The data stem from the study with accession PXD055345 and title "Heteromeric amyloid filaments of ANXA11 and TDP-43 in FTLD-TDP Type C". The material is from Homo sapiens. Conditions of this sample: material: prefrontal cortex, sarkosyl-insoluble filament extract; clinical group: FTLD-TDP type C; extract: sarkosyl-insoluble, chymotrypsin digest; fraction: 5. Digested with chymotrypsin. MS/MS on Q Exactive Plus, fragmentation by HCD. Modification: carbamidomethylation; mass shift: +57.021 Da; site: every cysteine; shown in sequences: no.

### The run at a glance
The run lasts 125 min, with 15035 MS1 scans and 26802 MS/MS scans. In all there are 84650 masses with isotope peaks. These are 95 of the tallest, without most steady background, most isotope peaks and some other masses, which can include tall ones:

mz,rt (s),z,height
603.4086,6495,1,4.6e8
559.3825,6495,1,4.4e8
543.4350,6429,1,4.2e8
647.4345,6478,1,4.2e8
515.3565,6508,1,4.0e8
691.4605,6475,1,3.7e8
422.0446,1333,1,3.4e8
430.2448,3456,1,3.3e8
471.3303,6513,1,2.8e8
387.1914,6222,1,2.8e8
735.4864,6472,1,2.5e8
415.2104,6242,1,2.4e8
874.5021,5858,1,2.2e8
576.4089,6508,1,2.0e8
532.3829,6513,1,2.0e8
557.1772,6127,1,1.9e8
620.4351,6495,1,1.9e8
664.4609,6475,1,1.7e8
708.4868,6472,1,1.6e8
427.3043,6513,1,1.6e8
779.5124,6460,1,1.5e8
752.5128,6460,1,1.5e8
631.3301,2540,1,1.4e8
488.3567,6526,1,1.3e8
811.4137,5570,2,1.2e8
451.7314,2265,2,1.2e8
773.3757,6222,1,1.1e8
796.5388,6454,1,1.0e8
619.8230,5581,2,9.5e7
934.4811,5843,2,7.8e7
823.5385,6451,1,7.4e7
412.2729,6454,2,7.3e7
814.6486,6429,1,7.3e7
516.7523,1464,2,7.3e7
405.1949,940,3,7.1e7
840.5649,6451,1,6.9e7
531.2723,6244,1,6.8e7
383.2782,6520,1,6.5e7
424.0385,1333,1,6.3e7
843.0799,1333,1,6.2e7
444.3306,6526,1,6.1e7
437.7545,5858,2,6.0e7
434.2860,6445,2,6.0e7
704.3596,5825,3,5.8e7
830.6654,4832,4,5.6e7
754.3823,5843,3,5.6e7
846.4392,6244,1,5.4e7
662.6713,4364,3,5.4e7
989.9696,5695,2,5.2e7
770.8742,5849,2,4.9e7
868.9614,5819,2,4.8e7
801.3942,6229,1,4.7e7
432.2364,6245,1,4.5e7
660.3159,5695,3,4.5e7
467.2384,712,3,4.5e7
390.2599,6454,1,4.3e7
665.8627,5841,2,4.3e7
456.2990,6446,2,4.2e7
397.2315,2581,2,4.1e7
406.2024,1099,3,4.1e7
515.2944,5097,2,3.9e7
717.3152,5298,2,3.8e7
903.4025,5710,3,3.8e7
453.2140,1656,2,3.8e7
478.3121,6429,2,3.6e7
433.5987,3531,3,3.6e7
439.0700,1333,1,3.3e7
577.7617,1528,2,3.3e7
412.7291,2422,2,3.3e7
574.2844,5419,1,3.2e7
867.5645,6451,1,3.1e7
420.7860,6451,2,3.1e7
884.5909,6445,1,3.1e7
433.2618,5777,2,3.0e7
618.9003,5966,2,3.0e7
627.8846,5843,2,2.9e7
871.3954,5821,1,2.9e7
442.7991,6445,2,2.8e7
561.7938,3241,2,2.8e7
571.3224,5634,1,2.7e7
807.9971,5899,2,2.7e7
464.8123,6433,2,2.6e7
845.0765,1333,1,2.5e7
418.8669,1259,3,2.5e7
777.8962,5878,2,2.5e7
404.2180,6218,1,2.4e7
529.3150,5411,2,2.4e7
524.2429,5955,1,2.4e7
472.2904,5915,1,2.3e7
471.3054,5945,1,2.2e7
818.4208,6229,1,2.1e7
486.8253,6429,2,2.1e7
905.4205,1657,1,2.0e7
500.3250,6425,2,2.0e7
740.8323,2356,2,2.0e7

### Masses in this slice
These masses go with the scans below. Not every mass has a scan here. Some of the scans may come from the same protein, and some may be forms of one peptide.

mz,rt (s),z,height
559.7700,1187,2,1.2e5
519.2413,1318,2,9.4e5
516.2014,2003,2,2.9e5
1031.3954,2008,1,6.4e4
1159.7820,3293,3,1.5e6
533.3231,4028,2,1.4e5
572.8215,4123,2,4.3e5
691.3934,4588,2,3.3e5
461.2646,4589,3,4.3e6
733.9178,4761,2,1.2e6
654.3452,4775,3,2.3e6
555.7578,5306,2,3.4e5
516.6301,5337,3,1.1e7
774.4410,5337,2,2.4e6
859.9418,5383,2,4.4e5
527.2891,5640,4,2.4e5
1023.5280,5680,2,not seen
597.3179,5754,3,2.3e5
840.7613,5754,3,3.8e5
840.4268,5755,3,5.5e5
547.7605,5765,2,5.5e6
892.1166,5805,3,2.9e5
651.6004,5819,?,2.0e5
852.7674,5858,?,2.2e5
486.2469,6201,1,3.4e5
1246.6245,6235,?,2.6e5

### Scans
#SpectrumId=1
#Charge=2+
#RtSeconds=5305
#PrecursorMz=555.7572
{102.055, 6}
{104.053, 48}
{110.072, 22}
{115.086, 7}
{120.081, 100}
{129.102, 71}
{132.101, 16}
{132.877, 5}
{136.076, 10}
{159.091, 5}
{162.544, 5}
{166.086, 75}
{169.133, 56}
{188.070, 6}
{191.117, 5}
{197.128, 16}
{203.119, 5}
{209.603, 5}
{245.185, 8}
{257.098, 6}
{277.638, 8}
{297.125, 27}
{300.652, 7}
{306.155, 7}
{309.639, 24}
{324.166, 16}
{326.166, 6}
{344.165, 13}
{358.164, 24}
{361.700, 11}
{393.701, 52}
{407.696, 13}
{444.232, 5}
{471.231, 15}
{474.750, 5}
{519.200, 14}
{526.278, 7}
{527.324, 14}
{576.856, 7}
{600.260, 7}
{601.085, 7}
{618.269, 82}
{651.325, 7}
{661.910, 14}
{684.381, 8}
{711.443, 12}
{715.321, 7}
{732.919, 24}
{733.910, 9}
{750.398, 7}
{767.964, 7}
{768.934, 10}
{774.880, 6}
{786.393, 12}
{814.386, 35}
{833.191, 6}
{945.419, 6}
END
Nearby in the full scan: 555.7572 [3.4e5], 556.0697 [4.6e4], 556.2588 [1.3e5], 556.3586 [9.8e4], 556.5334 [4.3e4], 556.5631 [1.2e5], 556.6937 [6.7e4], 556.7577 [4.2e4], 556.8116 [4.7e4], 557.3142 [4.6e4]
Best hit: VSHFM(+15.99)PVMF
P(correct): 0.99
Labelled peaks: y1 = 166.086 | y2 = 297.125 | b3 = 324.166 | b4 = 471.231 | b5 = 618.269 | b5++ = 309.639 | b6 = 715.321 | b6++ = 358.164 | b7 = 814.386 | b7++ = 407.696 | b8 = 945.419 | b3-H2O = 306.155 | b5-H2O = 600.260 | b6-CH4SO = 651.325 | a7 = 786.393 | internal PV-CO = 169.133 | internal PV = 197.128 | internal M(+15.99)PV = 344.165 | internal SHFM(+15.99) = 519.200 | immonium M = 104.053 | immonium H = 110.072 | immonium F = 120.081

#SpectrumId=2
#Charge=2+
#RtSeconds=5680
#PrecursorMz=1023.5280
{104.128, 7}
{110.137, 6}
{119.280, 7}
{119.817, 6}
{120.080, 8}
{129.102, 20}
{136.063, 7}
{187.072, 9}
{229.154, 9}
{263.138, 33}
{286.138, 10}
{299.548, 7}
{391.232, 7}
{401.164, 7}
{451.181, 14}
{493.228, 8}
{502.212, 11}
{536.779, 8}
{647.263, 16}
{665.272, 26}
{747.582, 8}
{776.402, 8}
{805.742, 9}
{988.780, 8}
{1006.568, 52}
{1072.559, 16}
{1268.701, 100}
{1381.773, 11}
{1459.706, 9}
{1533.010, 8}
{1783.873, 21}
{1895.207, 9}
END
Best hit: DAVDTYIPVPARDLEKPF
P(correct): 0.99
Labelled peaks: y2 = 263.138 | y3 = 391.232 | y9 = 1072.559 | y11 = 1268.701 | y12 = 1381.773 | b2 = 187.072 | b3 = 286.138 | b4 = 401.164 | b5 = 502.212 | b6 = 665.272 | b6-H2O = 647.263 | internal DTYI = 493.228 | immonium F = 120.080

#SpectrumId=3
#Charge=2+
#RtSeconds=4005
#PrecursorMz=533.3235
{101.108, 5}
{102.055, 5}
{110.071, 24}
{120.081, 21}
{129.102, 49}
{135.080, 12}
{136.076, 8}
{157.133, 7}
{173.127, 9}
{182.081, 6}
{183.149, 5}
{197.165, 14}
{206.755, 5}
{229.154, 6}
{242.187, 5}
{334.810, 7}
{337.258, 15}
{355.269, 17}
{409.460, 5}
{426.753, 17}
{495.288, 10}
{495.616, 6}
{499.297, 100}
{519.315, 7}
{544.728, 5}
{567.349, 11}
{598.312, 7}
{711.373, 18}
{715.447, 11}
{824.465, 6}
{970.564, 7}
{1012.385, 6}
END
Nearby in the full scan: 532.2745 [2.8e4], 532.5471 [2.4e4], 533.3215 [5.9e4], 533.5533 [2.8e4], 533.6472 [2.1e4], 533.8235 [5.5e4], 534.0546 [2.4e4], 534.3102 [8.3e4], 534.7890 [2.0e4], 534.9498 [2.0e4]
Best hit: KLIPDPRNL
P(correct): 0.90
Labelled peaks: y4 = 499.297 | y6 = 711.373 | y7 = 824.465 | b2 = 242.187 | b3 = 355.269 | b5 = 567.349 | b3-H2O = 337.258 | a1 = 101.108

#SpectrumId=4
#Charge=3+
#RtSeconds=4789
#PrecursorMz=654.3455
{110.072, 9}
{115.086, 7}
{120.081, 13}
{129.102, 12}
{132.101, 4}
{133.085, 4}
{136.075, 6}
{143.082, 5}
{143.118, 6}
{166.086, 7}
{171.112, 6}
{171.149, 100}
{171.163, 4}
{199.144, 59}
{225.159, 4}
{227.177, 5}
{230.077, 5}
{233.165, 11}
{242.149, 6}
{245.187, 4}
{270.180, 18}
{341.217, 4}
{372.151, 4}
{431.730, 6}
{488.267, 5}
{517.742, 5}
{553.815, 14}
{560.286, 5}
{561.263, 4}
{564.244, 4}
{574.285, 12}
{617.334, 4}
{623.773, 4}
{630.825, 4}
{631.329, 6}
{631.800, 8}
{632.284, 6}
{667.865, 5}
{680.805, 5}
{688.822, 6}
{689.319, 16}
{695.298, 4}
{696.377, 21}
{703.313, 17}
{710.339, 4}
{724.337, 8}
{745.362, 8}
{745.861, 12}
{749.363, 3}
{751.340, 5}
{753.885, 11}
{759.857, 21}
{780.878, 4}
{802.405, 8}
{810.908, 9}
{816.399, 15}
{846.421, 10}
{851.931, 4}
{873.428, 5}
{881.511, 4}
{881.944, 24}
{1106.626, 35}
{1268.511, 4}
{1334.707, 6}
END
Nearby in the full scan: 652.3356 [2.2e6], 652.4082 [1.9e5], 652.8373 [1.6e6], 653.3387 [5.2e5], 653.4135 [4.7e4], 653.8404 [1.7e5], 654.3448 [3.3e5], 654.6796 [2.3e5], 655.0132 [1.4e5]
Best hit: VVAANDGPMPQTREHLLL
P(correct): 0.99
Labelled peaks: y1 = 132.101 | y2 = 245.187 | y7 = 881.511 | y9 = 1106.626 | y9++ = 553.815 | y11 = 1334.707 | y11++ = 667.865 | y12++ = 696.377 | y13++ = 753.885 | y14++ = 810.908 | y15++ = 846.421 | y16++ = 881.944 | b2 = 199.144 | b3 = 270.180 | b4 = 341.217 | y2-H2O = 227.177 | y14-NH3++ = 802.405 | y16-NH3++ = 873.428 | a2 = 171.149 | internal AA-CO = 115.086 | internal AA = 143.082 | internal VA-CO = 143.118 | internal VA = 171.112 | internal ND = 230.077 | internal VAA = 242.149 | internal AAND = 372.151 | internal PQTREH = 749.363 | immonium H = 110.072

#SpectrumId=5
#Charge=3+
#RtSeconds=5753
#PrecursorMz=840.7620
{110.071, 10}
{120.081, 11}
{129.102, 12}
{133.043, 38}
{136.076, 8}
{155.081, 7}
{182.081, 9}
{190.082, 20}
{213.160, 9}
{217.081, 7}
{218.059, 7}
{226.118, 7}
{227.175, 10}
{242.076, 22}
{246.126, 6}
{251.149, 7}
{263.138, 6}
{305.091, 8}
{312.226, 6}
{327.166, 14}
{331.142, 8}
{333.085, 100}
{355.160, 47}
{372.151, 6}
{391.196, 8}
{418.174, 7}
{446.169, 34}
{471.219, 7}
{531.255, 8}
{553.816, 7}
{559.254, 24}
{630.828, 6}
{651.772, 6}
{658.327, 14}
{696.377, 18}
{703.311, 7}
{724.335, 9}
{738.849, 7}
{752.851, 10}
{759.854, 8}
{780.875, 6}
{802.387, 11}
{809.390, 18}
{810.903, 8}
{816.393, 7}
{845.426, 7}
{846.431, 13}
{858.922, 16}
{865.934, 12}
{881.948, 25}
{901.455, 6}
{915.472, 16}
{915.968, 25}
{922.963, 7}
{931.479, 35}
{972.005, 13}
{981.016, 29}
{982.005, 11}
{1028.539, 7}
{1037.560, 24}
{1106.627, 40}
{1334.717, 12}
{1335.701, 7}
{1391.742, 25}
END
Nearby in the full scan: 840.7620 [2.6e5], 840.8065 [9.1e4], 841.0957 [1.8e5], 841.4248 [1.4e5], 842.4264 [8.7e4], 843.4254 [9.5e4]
Best hit: DGCILVVAANDGPMPQTREHLLL isolated at M+1
P(correct): 0.90
Labelled peaks: y9 = 1106.627 | y9++ = 553.816 | y11 = 1334.717 | y12 = 1391.742 | y12++ = 696.377 | y14++ = 810.903 | y15++ = 846.431 | y16++ = 881.948 | y17++ = 931.479 | y18++ = 981.016 | y19++ = 1037.560 | b3 = 333.085 | b4 = 446.169 | b5 = 559.254 | b6 = 658.327 | y2-H2O = 227.175 | y14-NH3++ = 802.387 | y17-NH3++ = 922.963 | y18-H2O++ = 972.005 | y19-H2O++ = 1028.539 | a3 = 305.091 | a4 = 418.174 | a5 = 531.255 | internal GP = 155.081 | internal LV = 213.160 | internal GC = 218.059 | internal PQ = 226.118 | internal HL = 251.149 | internal LVV = 312.226 | internal PQT = 327.166 | internal GCI = 331.142 | internal AAND = 372.151 | immonium H = 110.071 | immonium C(cam) = 133.043

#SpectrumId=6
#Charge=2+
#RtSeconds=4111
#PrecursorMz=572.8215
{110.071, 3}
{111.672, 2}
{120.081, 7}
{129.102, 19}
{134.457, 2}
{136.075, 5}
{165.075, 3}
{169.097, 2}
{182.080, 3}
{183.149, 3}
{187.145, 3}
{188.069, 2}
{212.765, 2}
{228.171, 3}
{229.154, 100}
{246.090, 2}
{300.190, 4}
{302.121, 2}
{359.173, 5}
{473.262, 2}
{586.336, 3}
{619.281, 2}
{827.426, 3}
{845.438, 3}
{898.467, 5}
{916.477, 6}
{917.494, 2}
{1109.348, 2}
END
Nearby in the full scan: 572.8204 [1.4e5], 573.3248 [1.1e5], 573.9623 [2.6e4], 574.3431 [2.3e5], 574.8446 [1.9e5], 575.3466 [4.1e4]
Best hit: VKNMITGTAPL
P(correct): 0.99
Labelled peaks: y2 = 229.154 | y3 = 300.190 | y9 = 917.494 | b2 = 228.171 | b4 = 473.262 | b5 = 586.336 | b9 = 916.477 | b9-H2O = 898.467 | internal AP = 169.097 | internal NM = 246.090 | internal NMI = 359.173

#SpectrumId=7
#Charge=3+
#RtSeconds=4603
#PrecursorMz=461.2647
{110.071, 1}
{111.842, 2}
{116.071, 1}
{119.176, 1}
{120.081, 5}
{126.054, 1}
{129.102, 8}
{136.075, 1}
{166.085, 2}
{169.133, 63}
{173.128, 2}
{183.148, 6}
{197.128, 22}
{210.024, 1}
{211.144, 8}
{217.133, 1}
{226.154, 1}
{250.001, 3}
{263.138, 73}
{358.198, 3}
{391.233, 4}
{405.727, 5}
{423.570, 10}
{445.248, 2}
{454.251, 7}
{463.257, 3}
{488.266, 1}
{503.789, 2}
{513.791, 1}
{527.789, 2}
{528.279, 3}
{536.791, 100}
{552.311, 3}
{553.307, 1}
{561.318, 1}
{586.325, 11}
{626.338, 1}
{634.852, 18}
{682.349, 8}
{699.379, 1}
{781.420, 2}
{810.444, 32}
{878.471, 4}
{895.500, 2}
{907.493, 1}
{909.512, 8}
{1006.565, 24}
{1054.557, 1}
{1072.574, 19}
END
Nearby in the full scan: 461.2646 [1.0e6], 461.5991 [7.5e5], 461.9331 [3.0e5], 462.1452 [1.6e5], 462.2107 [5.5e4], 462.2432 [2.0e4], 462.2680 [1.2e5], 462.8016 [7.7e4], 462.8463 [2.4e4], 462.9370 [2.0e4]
Relative to scan 2, the neutral mass is about 664.27 Da lighter. The peaks in common include that scan's y2, y3 and y9.
Best hit: IPVPARDLEKPF
P(correct): 0.98
Labelled peaks: y1 = 166.085 | y2 = 263.138 | y3 = 391.233 | y8++ = 488.266 | y9 = 1072.574 | y9++ = 536.791 | y9+++ = 358.198 | y10++ = 586.325 | y11++ = 634.852 | y11+++ = 423.570 | b2 = 211.144 | y9-H2O = 1054.557 | y9-H2O++ = 527.789 | y9-NH3++ = 528.279 | y11-NH3++ = 626.338 | a2 = 183.148 | internal PV-CO = 169.133 | internal PV = 197.128 | internal KP = 226.154 | internal PARDL = 553.307 | internal PARDLE = 682.349 | immonium F = 120.081

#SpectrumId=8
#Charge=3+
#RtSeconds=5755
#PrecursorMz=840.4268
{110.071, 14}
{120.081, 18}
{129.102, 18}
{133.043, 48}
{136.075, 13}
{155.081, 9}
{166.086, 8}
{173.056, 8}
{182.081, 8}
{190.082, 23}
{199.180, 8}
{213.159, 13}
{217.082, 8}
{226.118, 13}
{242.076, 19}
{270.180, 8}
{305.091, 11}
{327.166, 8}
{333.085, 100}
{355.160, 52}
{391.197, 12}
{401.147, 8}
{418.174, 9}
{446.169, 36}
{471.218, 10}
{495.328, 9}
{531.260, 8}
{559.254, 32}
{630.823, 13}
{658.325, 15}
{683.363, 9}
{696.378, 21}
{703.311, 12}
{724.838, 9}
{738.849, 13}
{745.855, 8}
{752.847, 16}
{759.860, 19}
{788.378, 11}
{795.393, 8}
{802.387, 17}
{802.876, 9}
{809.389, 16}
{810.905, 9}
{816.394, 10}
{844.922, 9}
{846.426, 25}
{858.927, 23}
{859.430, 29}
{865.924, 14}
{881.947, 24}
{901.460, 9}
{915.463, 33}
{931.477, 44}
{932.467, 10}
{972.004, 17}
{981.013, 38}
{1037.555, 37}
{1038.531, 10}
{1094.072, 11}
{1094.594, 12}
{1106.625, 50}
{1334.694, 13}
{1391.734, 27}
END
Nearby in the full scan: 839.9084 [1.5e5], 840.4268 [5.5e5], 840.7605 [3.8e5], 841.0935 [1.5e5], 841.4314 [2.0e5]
Compared with scan 4, this peptide measures about 558.24 Da heavier. The peaks in common include that scan's y9, y12++, y14++, y15++ and y16++.
Best hit: DGCILVVAANDGPMPQTREHLLL
P(correct): 0.99
Labelled peaks: y4 = 495.328 | y9 = 1106.625 | y12 = 1391.734 | y12++ = 696.378 | y14++ = 810.905 | y15++ = 846.426 | y16++ = 881.947 | y17++ = 931.477 | y18++ = 981.013 | y19++ = 1037.555 | b2 = 173.056 | b3 = 333.085 | b4 = 446.169 | b5 = 559.254 | b6 = 658.325 | y14-NH3++ = 802.387 | y18-H2O++ = 972.004 | a3 = 305.091 | a4 = 418.174 | a5 = 531.260 | internal GP = 155.081 | internal LV = 213.159 | internal PQ = 226.118 | internal VVA = 270.180 | internal PQT = 327.166 | internal DGPM = 401.147 | immonium H = 110.071 | immonium C(cam) = 133.043

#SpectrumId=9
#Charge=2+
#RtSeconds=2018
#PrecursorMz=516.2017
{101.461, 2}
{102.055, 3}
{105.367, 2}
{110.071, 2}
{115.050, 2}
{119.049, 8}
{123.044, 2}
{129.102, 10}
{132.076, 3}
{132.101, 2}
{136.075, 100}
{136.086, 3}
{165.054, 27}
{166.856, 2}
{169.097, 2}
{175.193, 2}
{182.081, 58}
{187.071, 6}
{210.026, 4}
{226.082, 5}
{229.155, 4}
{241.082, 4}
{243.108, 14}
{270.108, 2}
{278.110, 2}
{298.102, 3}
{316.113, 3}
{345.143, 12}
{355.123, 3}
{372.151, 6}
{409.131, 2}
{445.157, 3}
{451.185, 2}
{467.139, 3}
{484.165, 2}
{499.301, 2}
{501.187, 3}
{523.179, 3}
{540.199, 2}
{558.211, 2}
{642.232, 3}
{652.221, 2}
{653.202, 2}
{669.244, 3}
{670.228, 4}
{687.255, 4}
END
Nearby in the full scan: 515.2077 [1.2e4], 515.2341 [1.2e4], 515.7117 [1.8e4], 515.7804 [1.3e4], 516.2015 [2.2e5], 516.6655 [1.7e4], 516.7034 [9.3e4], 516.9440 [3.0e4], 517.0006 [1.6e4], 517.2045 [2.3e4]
Best hit: NQEEGEYY
P(correct): 0.99
Labelled peaks: y1 = 182.081 | y2 = 345.143 | b2 = 243.108 | b3 = 372.151 | b4 = 501.187 | b5 = 558.211 | b6 = 687.255 | y5-H2O = 642.232 | b2-NH3 = 226.082 | b3-NH3 = 355.123 | b4-NH3 = 484.165 | b5-H2O = 540.199 | b6-H2O = 669.244 | b6-NH3 = 670.228 | internal EG = 187.071 | internal EEG-H2O = 298.102 | internal EEG = 316.113 | internal EEGE = 445.157 | immonium E = 102.055 | immonium Y = 136.075

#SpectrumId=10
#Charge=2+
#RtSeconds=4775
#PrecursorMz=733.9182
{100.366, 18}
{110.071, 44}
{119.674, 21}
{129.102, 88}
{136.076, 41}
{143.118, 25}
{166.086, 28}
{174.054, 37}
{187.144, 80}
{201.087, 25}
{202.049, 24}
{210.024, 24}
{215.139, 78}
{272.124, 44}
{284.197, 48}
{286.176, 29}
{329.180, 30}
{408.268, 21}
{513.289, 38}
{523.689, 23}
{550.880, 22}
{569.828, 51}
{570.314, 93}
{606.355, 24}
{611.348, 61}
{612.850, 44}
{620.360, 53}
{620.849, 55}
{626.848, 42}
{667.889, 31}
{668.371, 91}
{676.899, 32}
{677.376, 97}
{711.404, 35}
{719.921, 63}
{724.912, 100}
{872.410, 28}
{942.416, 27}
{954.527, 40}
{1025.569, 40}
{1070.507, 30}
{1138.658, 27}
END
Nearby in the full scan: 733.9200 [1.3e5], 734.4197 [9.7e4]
Best hit: unassigned

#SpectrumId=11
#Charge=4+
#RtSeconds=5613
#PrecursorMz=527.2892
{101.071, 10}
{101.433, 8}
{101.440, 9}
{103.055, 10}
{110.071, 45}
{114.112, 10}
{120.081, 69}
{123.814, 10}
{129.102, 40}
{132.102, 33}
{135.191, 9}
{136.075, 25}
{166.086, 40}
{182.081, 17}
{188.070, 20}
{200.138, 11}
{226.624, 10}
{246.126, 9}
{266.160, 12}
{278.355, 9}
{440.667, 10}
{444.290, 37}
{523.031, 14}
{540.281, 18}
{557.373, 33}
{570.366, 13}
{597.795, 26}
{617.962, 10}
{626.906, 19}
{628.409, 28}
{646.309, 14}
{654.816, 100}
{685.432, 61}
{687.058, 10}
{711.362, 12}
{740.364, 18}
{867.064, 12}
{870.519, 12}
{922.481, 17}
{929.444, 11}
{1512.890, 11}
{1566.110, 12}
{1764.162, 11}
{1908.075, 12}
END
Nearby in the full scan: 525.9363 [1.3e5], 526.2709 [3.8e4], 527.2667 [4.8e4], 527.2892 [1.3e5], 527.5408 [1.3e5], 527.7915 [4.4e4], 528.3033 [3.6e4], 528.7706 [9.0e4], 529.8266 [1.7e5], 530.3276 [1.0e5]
Best hit: HKSLERAEAGDNLGALVRGL
P(correct): 0.90
Labelled peaks: y1 = 132.102 | y4 = 444.290 | y5 = 557.373 | y6 = 628.409 | y7 = 685.432 | b2 = 266.160 | b10++ = 540.281 | b11++ = 597.795 | b12++ = 654.816 | b13++ = 711.362 | b12-NH3++ = 646.309 | p-NH3++++ = 523.031 | immonium H = 110.071

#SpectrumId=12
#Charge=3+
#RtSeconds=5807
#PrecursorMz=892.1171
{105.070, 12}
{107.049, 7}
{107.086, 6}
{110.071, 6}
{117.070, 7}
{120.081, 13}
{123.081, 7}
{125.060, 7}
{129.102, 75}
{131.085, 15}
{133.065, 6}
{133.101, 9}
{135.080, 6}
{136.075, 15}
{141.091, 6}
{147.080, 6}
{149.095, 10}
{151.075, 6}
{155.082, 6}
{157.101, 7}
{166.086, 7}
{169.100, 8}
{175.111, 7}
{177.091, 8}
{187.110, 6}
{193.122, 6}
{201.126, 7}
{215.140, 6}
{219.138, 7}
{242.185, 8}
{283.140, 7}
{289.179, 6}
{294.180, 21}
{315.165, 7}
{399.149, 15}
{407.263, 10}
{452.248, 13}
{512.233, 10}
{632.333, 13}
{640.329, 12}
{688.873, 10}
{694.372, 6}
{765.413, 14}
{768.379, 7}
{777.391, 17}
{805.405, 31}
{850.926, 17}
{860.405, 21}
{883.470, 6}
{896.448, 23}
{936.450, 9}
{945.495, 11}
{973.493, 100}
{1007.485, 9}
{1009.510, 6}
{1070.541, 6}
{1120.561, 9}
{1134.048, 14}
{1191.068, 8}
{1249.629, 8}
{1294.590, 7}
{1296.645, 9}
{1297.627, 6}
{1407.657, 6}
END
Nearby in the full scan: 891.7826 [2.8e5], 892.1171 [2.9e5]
Best hit: DMACRIILPPEKELAMPGEDLKF isolated at M+1
P(correct): 0.99
Labelled peaks: y1 = 166.086 | y2 = 294.180 | y3 = 407.263 | y7 = 805.405 | y8 = 936.450 | y9 = 1007.485 | y10 = 1120.561 | y11 = 1249.629 | y15++ = 850.926 | b7 = 860.405 | b8 = 973.493 | b9 = 1070.541 | b11 = 1296.645 | b13++ = 777.391 | b20++ = 1134.048 | b13-H2O++ = 768.379 | a8 = 945.495 | internal PGED = 399.149 | internal PPEK = 452.248 | internal PGEDL = 512.233 | internal PGEDLK = 640.329 | internal PPEKEL = 694.372 | immonium F = 120.081

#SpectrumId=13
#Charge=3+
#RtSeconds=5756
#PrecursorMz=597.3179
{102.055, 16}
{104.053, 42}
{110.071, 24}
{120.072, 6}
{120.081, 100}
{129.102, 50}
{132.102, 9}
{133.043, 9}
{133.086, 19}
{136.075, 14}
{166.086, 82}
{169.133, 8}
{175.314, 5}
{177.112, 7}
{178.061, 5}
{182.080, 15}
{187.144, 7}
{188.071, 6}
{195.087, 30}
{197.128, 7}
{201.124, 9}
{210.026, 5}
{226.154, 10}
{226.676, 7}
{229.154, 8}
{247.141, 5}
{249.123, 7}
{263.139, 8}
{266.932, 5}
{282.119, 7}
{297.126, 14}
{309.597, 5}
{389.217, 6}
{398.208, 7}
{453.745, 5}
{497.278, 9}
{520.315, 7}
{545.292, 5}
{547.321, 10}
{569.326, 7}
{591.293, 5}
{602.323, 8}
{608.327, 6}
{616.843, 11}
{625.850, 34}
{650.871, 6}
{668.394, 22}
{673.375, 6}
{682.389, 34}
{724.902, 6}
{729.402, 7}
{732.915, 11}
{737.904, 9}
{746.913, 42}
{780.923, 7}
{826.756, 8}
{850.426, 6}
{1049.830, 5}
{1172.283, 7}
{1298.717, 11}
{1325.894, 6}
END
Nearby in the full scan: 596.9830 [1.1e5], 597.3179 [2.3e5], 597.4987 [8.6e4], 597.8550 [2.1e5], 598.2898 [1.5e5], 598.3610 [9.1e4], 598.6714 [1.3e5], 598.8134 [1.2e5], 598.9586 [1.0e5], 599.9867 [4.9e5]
Best hit: GHSKNIRTVVTGIEMF isolated at M+1
P(correct): 0.90
Labelled peaks: y1 = 166.086 | y2 = 297.126 | b2 = 195.087 | b3 = 282.119 | b9++ = 497.278 | b12++ = 625.850 | b13++ = 682.389 | b14++ = 746.913 | b12-H2O++ = 616.843 | b14-H2O++ = 737.904 | internal TV = 201.124 | immonium E = 102.055 | immonium M = 104.053 | immonium H = 110.071 | immonium F = 120.081

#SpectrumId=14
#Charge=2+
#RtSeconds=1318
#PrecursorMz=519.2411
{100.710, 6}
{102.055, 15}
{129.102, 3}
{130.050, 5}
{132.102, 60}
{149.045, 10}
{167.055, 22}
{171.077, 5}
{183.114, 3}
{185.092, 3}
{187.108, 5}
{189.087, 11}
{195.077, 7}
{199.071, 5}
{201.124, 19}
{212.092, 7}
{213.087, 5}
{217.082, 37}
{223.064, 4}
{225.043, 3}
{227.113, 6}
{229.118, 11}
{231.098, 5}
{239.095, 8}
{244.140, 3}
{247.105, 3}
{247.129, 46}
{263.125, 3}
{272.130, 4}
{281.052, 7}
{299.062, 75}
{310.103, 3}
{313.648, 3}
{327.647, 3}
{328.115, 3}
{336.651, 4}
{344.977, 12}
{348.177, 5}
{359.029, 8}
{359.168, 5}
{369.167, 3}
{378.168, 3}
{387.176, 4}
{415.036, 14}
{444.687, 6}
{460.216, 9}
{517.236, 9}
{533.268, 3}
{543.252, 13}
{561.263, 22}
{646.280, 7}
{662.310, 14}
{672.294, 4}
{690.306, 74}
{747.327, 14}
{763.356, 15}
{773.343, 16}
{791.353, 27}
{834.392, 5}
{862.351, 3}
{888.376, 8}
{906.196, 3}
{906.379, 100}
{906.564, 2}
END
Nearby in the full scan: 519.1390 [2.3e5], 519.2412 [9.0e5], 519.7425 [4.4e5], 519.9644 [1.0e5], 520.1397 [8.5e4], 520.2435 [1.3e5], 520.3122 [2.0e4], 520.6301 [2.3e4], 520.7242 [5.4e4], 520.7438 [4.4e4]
Best hit: SRDTTETDL
P(correct): 0.99
Labelled peaks: y1 = 132.102 | y2 = 247.129 | y3 = 348.177 | b2 = 244.140 | b3 = 359.168 | b4 = 460.216 | b5 = 561.263 | b6 = 690.306 | b7 = 791.353 | b8 = 906.379 | y2-H2O = 229.118 | b2-NH3 = 227.113 | b5-H2O = 543.252 | b5-H2O++ = 272.130 | b6-H2O = 672.294 | b6-H2O++ = 336.651 | b7-H2O = 773.343 | b7-H2O++ = 387.176 | b8-H2O = 888.376 | b8-H2O++ = 444.687 | a5 = 533.268 | a6 = 662.310 | a7 = 763.356 | internal DT-CO = 189.087 | internal DT-H2O = 199.071 | internal TE-H2O = 213.087 | internal DT = 217.082 | internal TE = 231.098 | immonium E = 102.055

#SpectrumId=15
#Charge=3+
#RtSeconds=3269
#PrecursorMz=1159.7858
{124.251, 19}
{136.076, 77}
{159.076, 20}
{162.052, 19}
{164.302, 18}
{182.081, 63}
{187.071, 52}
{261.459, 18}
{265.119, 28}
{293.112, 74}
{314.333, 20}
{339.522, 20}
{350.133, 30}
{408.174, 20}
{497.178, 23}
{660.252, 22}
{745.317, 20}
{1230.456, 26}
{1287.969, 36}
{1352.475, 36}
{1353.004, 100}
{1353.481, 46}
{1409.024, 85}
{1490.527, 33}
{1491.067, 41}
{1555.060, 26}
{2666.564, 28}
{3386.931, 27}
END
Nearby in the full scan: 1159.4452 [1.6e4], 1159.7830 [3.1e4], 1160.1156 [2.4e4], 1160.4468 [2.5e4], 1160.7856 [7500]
Best hit: none found

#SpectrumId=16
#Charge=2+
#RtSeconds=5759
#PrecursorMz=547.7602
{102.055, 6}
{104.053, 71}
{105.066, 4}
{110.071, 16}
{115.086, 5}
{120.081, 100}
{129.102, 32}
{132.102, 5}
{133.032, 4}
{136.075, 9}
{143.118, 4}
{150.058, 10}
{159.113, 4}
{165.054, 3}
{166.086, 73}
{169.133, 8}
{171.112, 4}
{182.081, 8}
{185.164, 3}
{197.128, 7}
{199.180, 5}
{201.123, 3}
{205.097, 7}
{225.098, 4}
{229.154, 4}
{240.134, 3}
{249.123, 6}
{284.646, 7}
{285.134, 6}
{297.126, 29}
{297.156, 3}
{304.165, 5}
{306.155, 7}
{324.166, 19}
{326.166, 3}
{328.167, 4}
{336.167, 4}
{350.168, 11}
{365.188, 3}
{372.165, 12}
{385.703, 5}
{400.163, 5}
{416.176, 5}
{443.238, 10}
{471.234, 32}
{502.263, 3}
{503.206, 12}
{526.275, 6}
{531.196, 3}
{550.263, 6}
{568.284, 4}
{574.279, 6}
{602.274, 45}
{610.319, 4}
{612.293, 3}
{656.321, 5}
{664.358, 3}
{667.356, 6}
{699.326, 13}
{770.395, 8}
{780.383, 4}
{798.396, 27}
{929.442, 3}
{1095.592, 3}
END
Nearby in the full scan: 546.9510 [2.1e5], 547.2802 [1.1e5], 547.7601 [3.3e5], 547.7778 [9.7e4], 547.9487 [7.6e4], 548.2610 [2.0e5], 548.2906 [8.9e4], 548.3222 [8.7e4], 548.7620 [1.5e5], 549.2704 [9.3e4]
Against scan 1, this peptide measures about 15.99 Da lighter. Recurring here: that scan's b3, b4, y1 and y2. Moved by the same mass, divided by the ion's charge: that scan's b5 to 602.274, b6 to 699.326, b6++ to 350.168, b7 to 798.396, b8 to 929.442.
Best hit: VSHFMPVMF
P(correct): 0.99
Labelled peaks: y1 = 166.086 | y2 = 297.126 | b3 = 324.166 | b4 = 471.234 | b5 = 602.274 | b6 = 699.326 | b6++ = 350.168 | b7 = 798.396 | b8 = 929.442 | b3-H2O = 306.155 | b7-H2O = 780.383 | a2 = 159.113 | a4 = 443.238 | a5 = 574.279 | a7 = 770.395 | internal PV-CO = 169.133 | internal PV = 197.128 | internal SH = 225.098 | internal HF = 285.134 | internal MPV = 328.167 | internal SHF = 372.165 | internal HFM = 416.176 | internal SHFM = 503.206 | immonium M = 104.053 | immonium H = 110.071 | immonium F = 120.081

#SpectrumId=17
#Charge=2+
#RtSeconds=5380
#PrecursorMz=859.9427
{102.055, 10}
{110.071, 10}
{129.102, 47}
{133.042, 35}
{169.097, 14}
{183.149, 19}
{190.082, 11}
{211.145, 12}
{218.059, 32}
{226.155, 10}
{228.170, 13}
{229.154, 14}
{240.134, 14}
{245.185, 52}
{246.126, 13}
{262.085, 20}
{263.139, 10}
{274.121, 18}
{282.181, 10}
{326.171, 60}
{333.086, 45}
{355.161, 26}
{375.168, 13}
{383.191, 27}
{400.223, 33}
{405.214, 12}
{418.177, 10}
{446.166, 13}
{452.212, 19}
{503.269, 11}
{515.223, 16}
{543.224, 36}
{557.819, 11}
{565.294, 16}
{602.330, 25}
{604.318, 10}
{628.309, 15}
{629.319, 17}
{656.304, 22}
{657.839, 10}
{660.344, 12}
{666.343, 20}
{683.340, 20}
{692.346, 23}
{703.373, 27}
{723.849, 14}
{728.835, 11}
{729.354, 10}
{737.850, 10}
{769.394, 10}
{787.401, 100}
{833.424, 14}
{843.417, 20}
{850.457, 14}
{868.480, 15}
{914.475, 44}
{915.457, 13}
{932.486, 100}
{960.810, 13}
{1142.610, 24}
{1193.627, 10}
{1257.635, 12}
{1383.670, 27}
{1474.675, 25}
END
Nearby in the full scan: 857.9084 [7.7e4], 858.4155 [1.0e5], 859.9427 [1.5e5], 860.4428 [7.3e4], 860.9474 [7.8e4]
Best hit: VKNM(+15.99)ITGTAPLDGCIL
P(correct): 0.98
Labelled peaks: y2 = 245.185 | y3 = 405.214 | y7 = 787.401 | b2 = 228.170 | b5 = 602.330 | b6 = 703.373 | b9 = 932.486 | b11 = 1142.610 | b12 = 1257.635 | b12++ = 629.319 | b13++ = 657.839 | b14 = 1474.675 | b14++ = 737.850 | y7-H2O = 769.394 | b2-NH3 = 211.145 | b9-CH4SO = 868.480 | b9-H2O = 914.475 | b9-NH3 = 915.457 | b14-H2O++ = 728.835 | b14-NH3++ = 729.354 | internal APL = 282.181 | internal PLD = 326.171 | internal DGC = 333.086 | internal NM(+15.99)I = 375.168 | internal PLDG = 383.191 | internal LDGC = 446.166 | internal PLDGC = 543.224 | internal PLDGCI = 656.304 | immonium C(cam) = 133.042

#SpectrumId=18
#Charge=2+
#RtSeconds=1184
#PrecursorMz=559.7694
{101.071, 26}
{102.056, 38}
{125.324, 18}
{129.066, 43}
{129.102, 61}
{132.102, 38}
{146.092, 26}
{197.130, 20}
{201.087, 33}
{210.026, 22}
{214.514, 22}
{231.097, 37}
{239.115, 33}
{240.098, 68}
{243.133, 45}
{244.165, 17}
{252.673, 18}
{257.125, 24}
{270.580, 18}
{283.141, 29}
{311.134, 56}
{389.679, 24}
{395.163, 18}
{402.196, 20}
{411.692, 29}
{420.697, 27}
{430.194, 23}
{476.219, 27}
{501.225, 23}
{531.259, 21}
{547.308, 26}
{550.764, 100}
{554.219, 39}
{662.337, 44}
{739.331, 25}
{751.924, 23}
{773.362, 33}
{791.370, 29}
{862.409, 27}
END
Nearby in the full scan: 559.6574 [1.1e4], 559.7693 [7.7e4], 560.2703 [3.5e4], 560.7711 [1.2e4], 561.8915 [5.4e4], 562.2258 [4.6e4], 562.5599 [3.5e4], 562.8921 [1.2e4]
Best hit: QQAEDGKTEL
P(correct): 0.99
Labelled peaks: y1 = 132.102 | y5 = 547.308 | y6 = 662.337 | y7 = 791.370 | y8 = 862.409 | b2 = 257.125 | y2-H2O = 243.133 | y7-H2O = 773.362 | b2-H2O = 239.115 | b2-NH3 = 240.098 | b3-NH3 = 311.134 | b5-H2O = 554.219 | b7-H2O = 739.331 | b8-H2O++ = 420.697 | a1 = 101.071 | p-H2O++ = 550.764 | internal AE = 201.087 | internal TE = 231.097 | internal DGKT = 402.196 | internal EDGK = 430.194 | immonium E = 102.056

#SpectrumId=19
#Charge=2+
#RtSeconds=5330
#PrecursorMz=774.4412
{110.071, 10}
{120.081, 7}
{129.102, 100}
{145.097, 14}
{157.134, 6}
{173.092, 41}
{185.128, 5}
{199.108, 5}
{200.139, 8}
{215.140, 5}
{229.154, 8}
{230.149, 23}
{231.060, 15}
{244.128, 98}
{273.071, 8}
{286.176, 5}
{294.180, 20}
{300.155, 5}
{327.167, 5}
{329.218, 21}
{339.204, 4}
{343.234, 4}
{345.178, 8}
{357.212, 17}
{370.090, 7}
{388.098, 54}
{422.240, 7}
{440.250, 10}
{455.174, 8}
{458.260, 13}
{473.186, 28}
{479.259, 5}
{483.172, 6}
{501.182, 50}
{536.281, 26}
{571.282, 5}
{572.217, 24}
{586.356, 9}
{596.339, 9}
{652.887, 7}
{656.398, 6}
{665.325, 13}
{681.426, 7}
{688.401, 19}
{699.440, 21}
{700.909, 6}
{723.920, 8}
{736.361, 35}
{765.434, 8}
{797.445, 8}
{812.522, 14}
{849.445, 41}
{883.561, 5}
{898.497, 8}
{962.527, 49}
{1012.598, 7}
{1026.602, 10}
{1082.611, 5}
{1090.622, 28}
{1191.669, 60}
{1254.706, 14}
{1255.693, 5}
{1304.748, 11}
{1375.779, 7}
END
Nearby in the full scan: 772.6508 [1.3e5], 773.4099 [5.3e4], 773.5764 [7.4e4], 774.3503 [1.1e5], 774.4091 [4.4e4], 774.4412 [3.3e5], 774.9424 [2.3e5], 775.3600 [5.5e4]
Best hit: TAAITKILAEGGGAKF
P(correct): 0.99
Labelled peaks: y2 = 294.180 | y4 = 422.240 | y5 = 479.259 | y6 = 536.281 | y7 = 665.325 | y8 = 736.361 | y9 = 849.445 | y10 = 962.527 | y11 = 1090.622 | y12 = 1191.669 | y12++ = 596.339 | y13 = 1304.748 | y13++ = 652.887 | y14 = 1375.779 | y14++ = 688.401 | y15++ = 723.920 | b2 = 173.092 | b3 = 244.128 | b4 = 357.212 | b5 = 458.260 | b6 = 586.356 | b7 = 699.440 | b8 = 812.522 | b9 = 883.561 | b10 = 1012.598 | b14 = 1254.706 | b4-H2O = 339.204 | b5-H2O = 440.250 | b7-H2O = 681.426 | a2 = 145.097 | a4 = 329.218 | p-H2O++ = 765.434 | internal AI-CO = 157.134 | internal AI = 185.128 | internal AK = 200.139 | internal IT = 215.140 | internal TK = 230.149 | internal AIT = 286.176 | internal ITK = 343.234 | immonium F = 120.081

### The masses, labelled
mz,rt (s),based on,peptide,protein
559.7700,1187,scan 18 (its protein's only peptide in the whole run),QQAEDGKTEL,ATG9A (rests on one peptide)
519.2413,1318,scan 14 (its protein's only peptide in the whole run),SRDTTETDL,VWA8 (rests on one peptide)
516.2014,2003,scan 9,NQEEGEYY,PRKCG (or a close relative)
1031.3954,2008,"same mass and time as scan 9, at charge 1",NQEEGEYY,PRKCG (or a close relative)
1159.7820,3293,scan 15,unlabelled,-
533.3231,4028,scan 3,KLIPDPRNL,PRKCG
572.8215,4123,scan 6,VKNMITGTAPL,TUFM
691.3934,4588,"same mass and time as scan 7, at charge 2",IPVPARDLEKPF,TUFM
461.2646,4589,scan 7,IPVPARDLEKPF,TUFM
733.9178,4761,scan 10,unlabelled,-
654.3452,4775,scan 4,VVAANDGPMPQTREHLLL,TUFM
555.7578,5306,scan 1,VSHFM(+15.99)PVMF,TUFM
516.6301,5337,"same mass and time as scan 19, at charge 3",TAAITKILAEGGGAKF,TUFM
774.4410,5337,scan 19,TAAITKILAEGGGAKF,TUFM
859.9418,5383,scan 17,VKNM(+15.99)ITGTAPLDGCIL,TUFM
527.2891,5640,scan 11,HKSLERAEAGDNLGALVRGL,TUFM
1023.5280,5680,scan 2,DAVDTYIPVPARDLEKPF,TUFM
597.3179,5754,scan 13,GHSKNIRTVVTGIEMF isolated at M+1,TUFM
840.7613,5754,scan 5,DGCILVVAANDGPMPQTREHLLL isolated at M+1,TUFM
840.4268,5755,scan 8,DGCILVVAANDGPMPQTREHLLL,TUFM
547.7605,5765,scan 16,VSHFMPVMF,TUFM
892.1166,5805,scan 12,DMACRIILPPEKELAMPGEDLKF isolated at M+1,TUFM
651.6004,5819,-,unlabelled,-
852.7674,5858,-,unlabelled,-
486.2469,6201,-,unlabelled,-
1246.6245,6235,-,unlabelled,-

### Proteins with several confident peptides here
- Scans 1, 2, 4, 5, 6, 7, 8, 11, 12, 13, 16, 17 and 19: 11 peptides of Elongation factor Tu, mitochondrial (TUFM, P49411). These scans cover residues 77-92, 137-170, 244-261, 297-332, 374-382 and 387-409 of its 455 residues.
- Scans 3 and 9: 2 peptides of Protein kinase C gamma type (PRKCG, P05129). These scans cover residues 199-207 and 279-286 of its 697 residues. 1 of the peptides could also come from a close relative.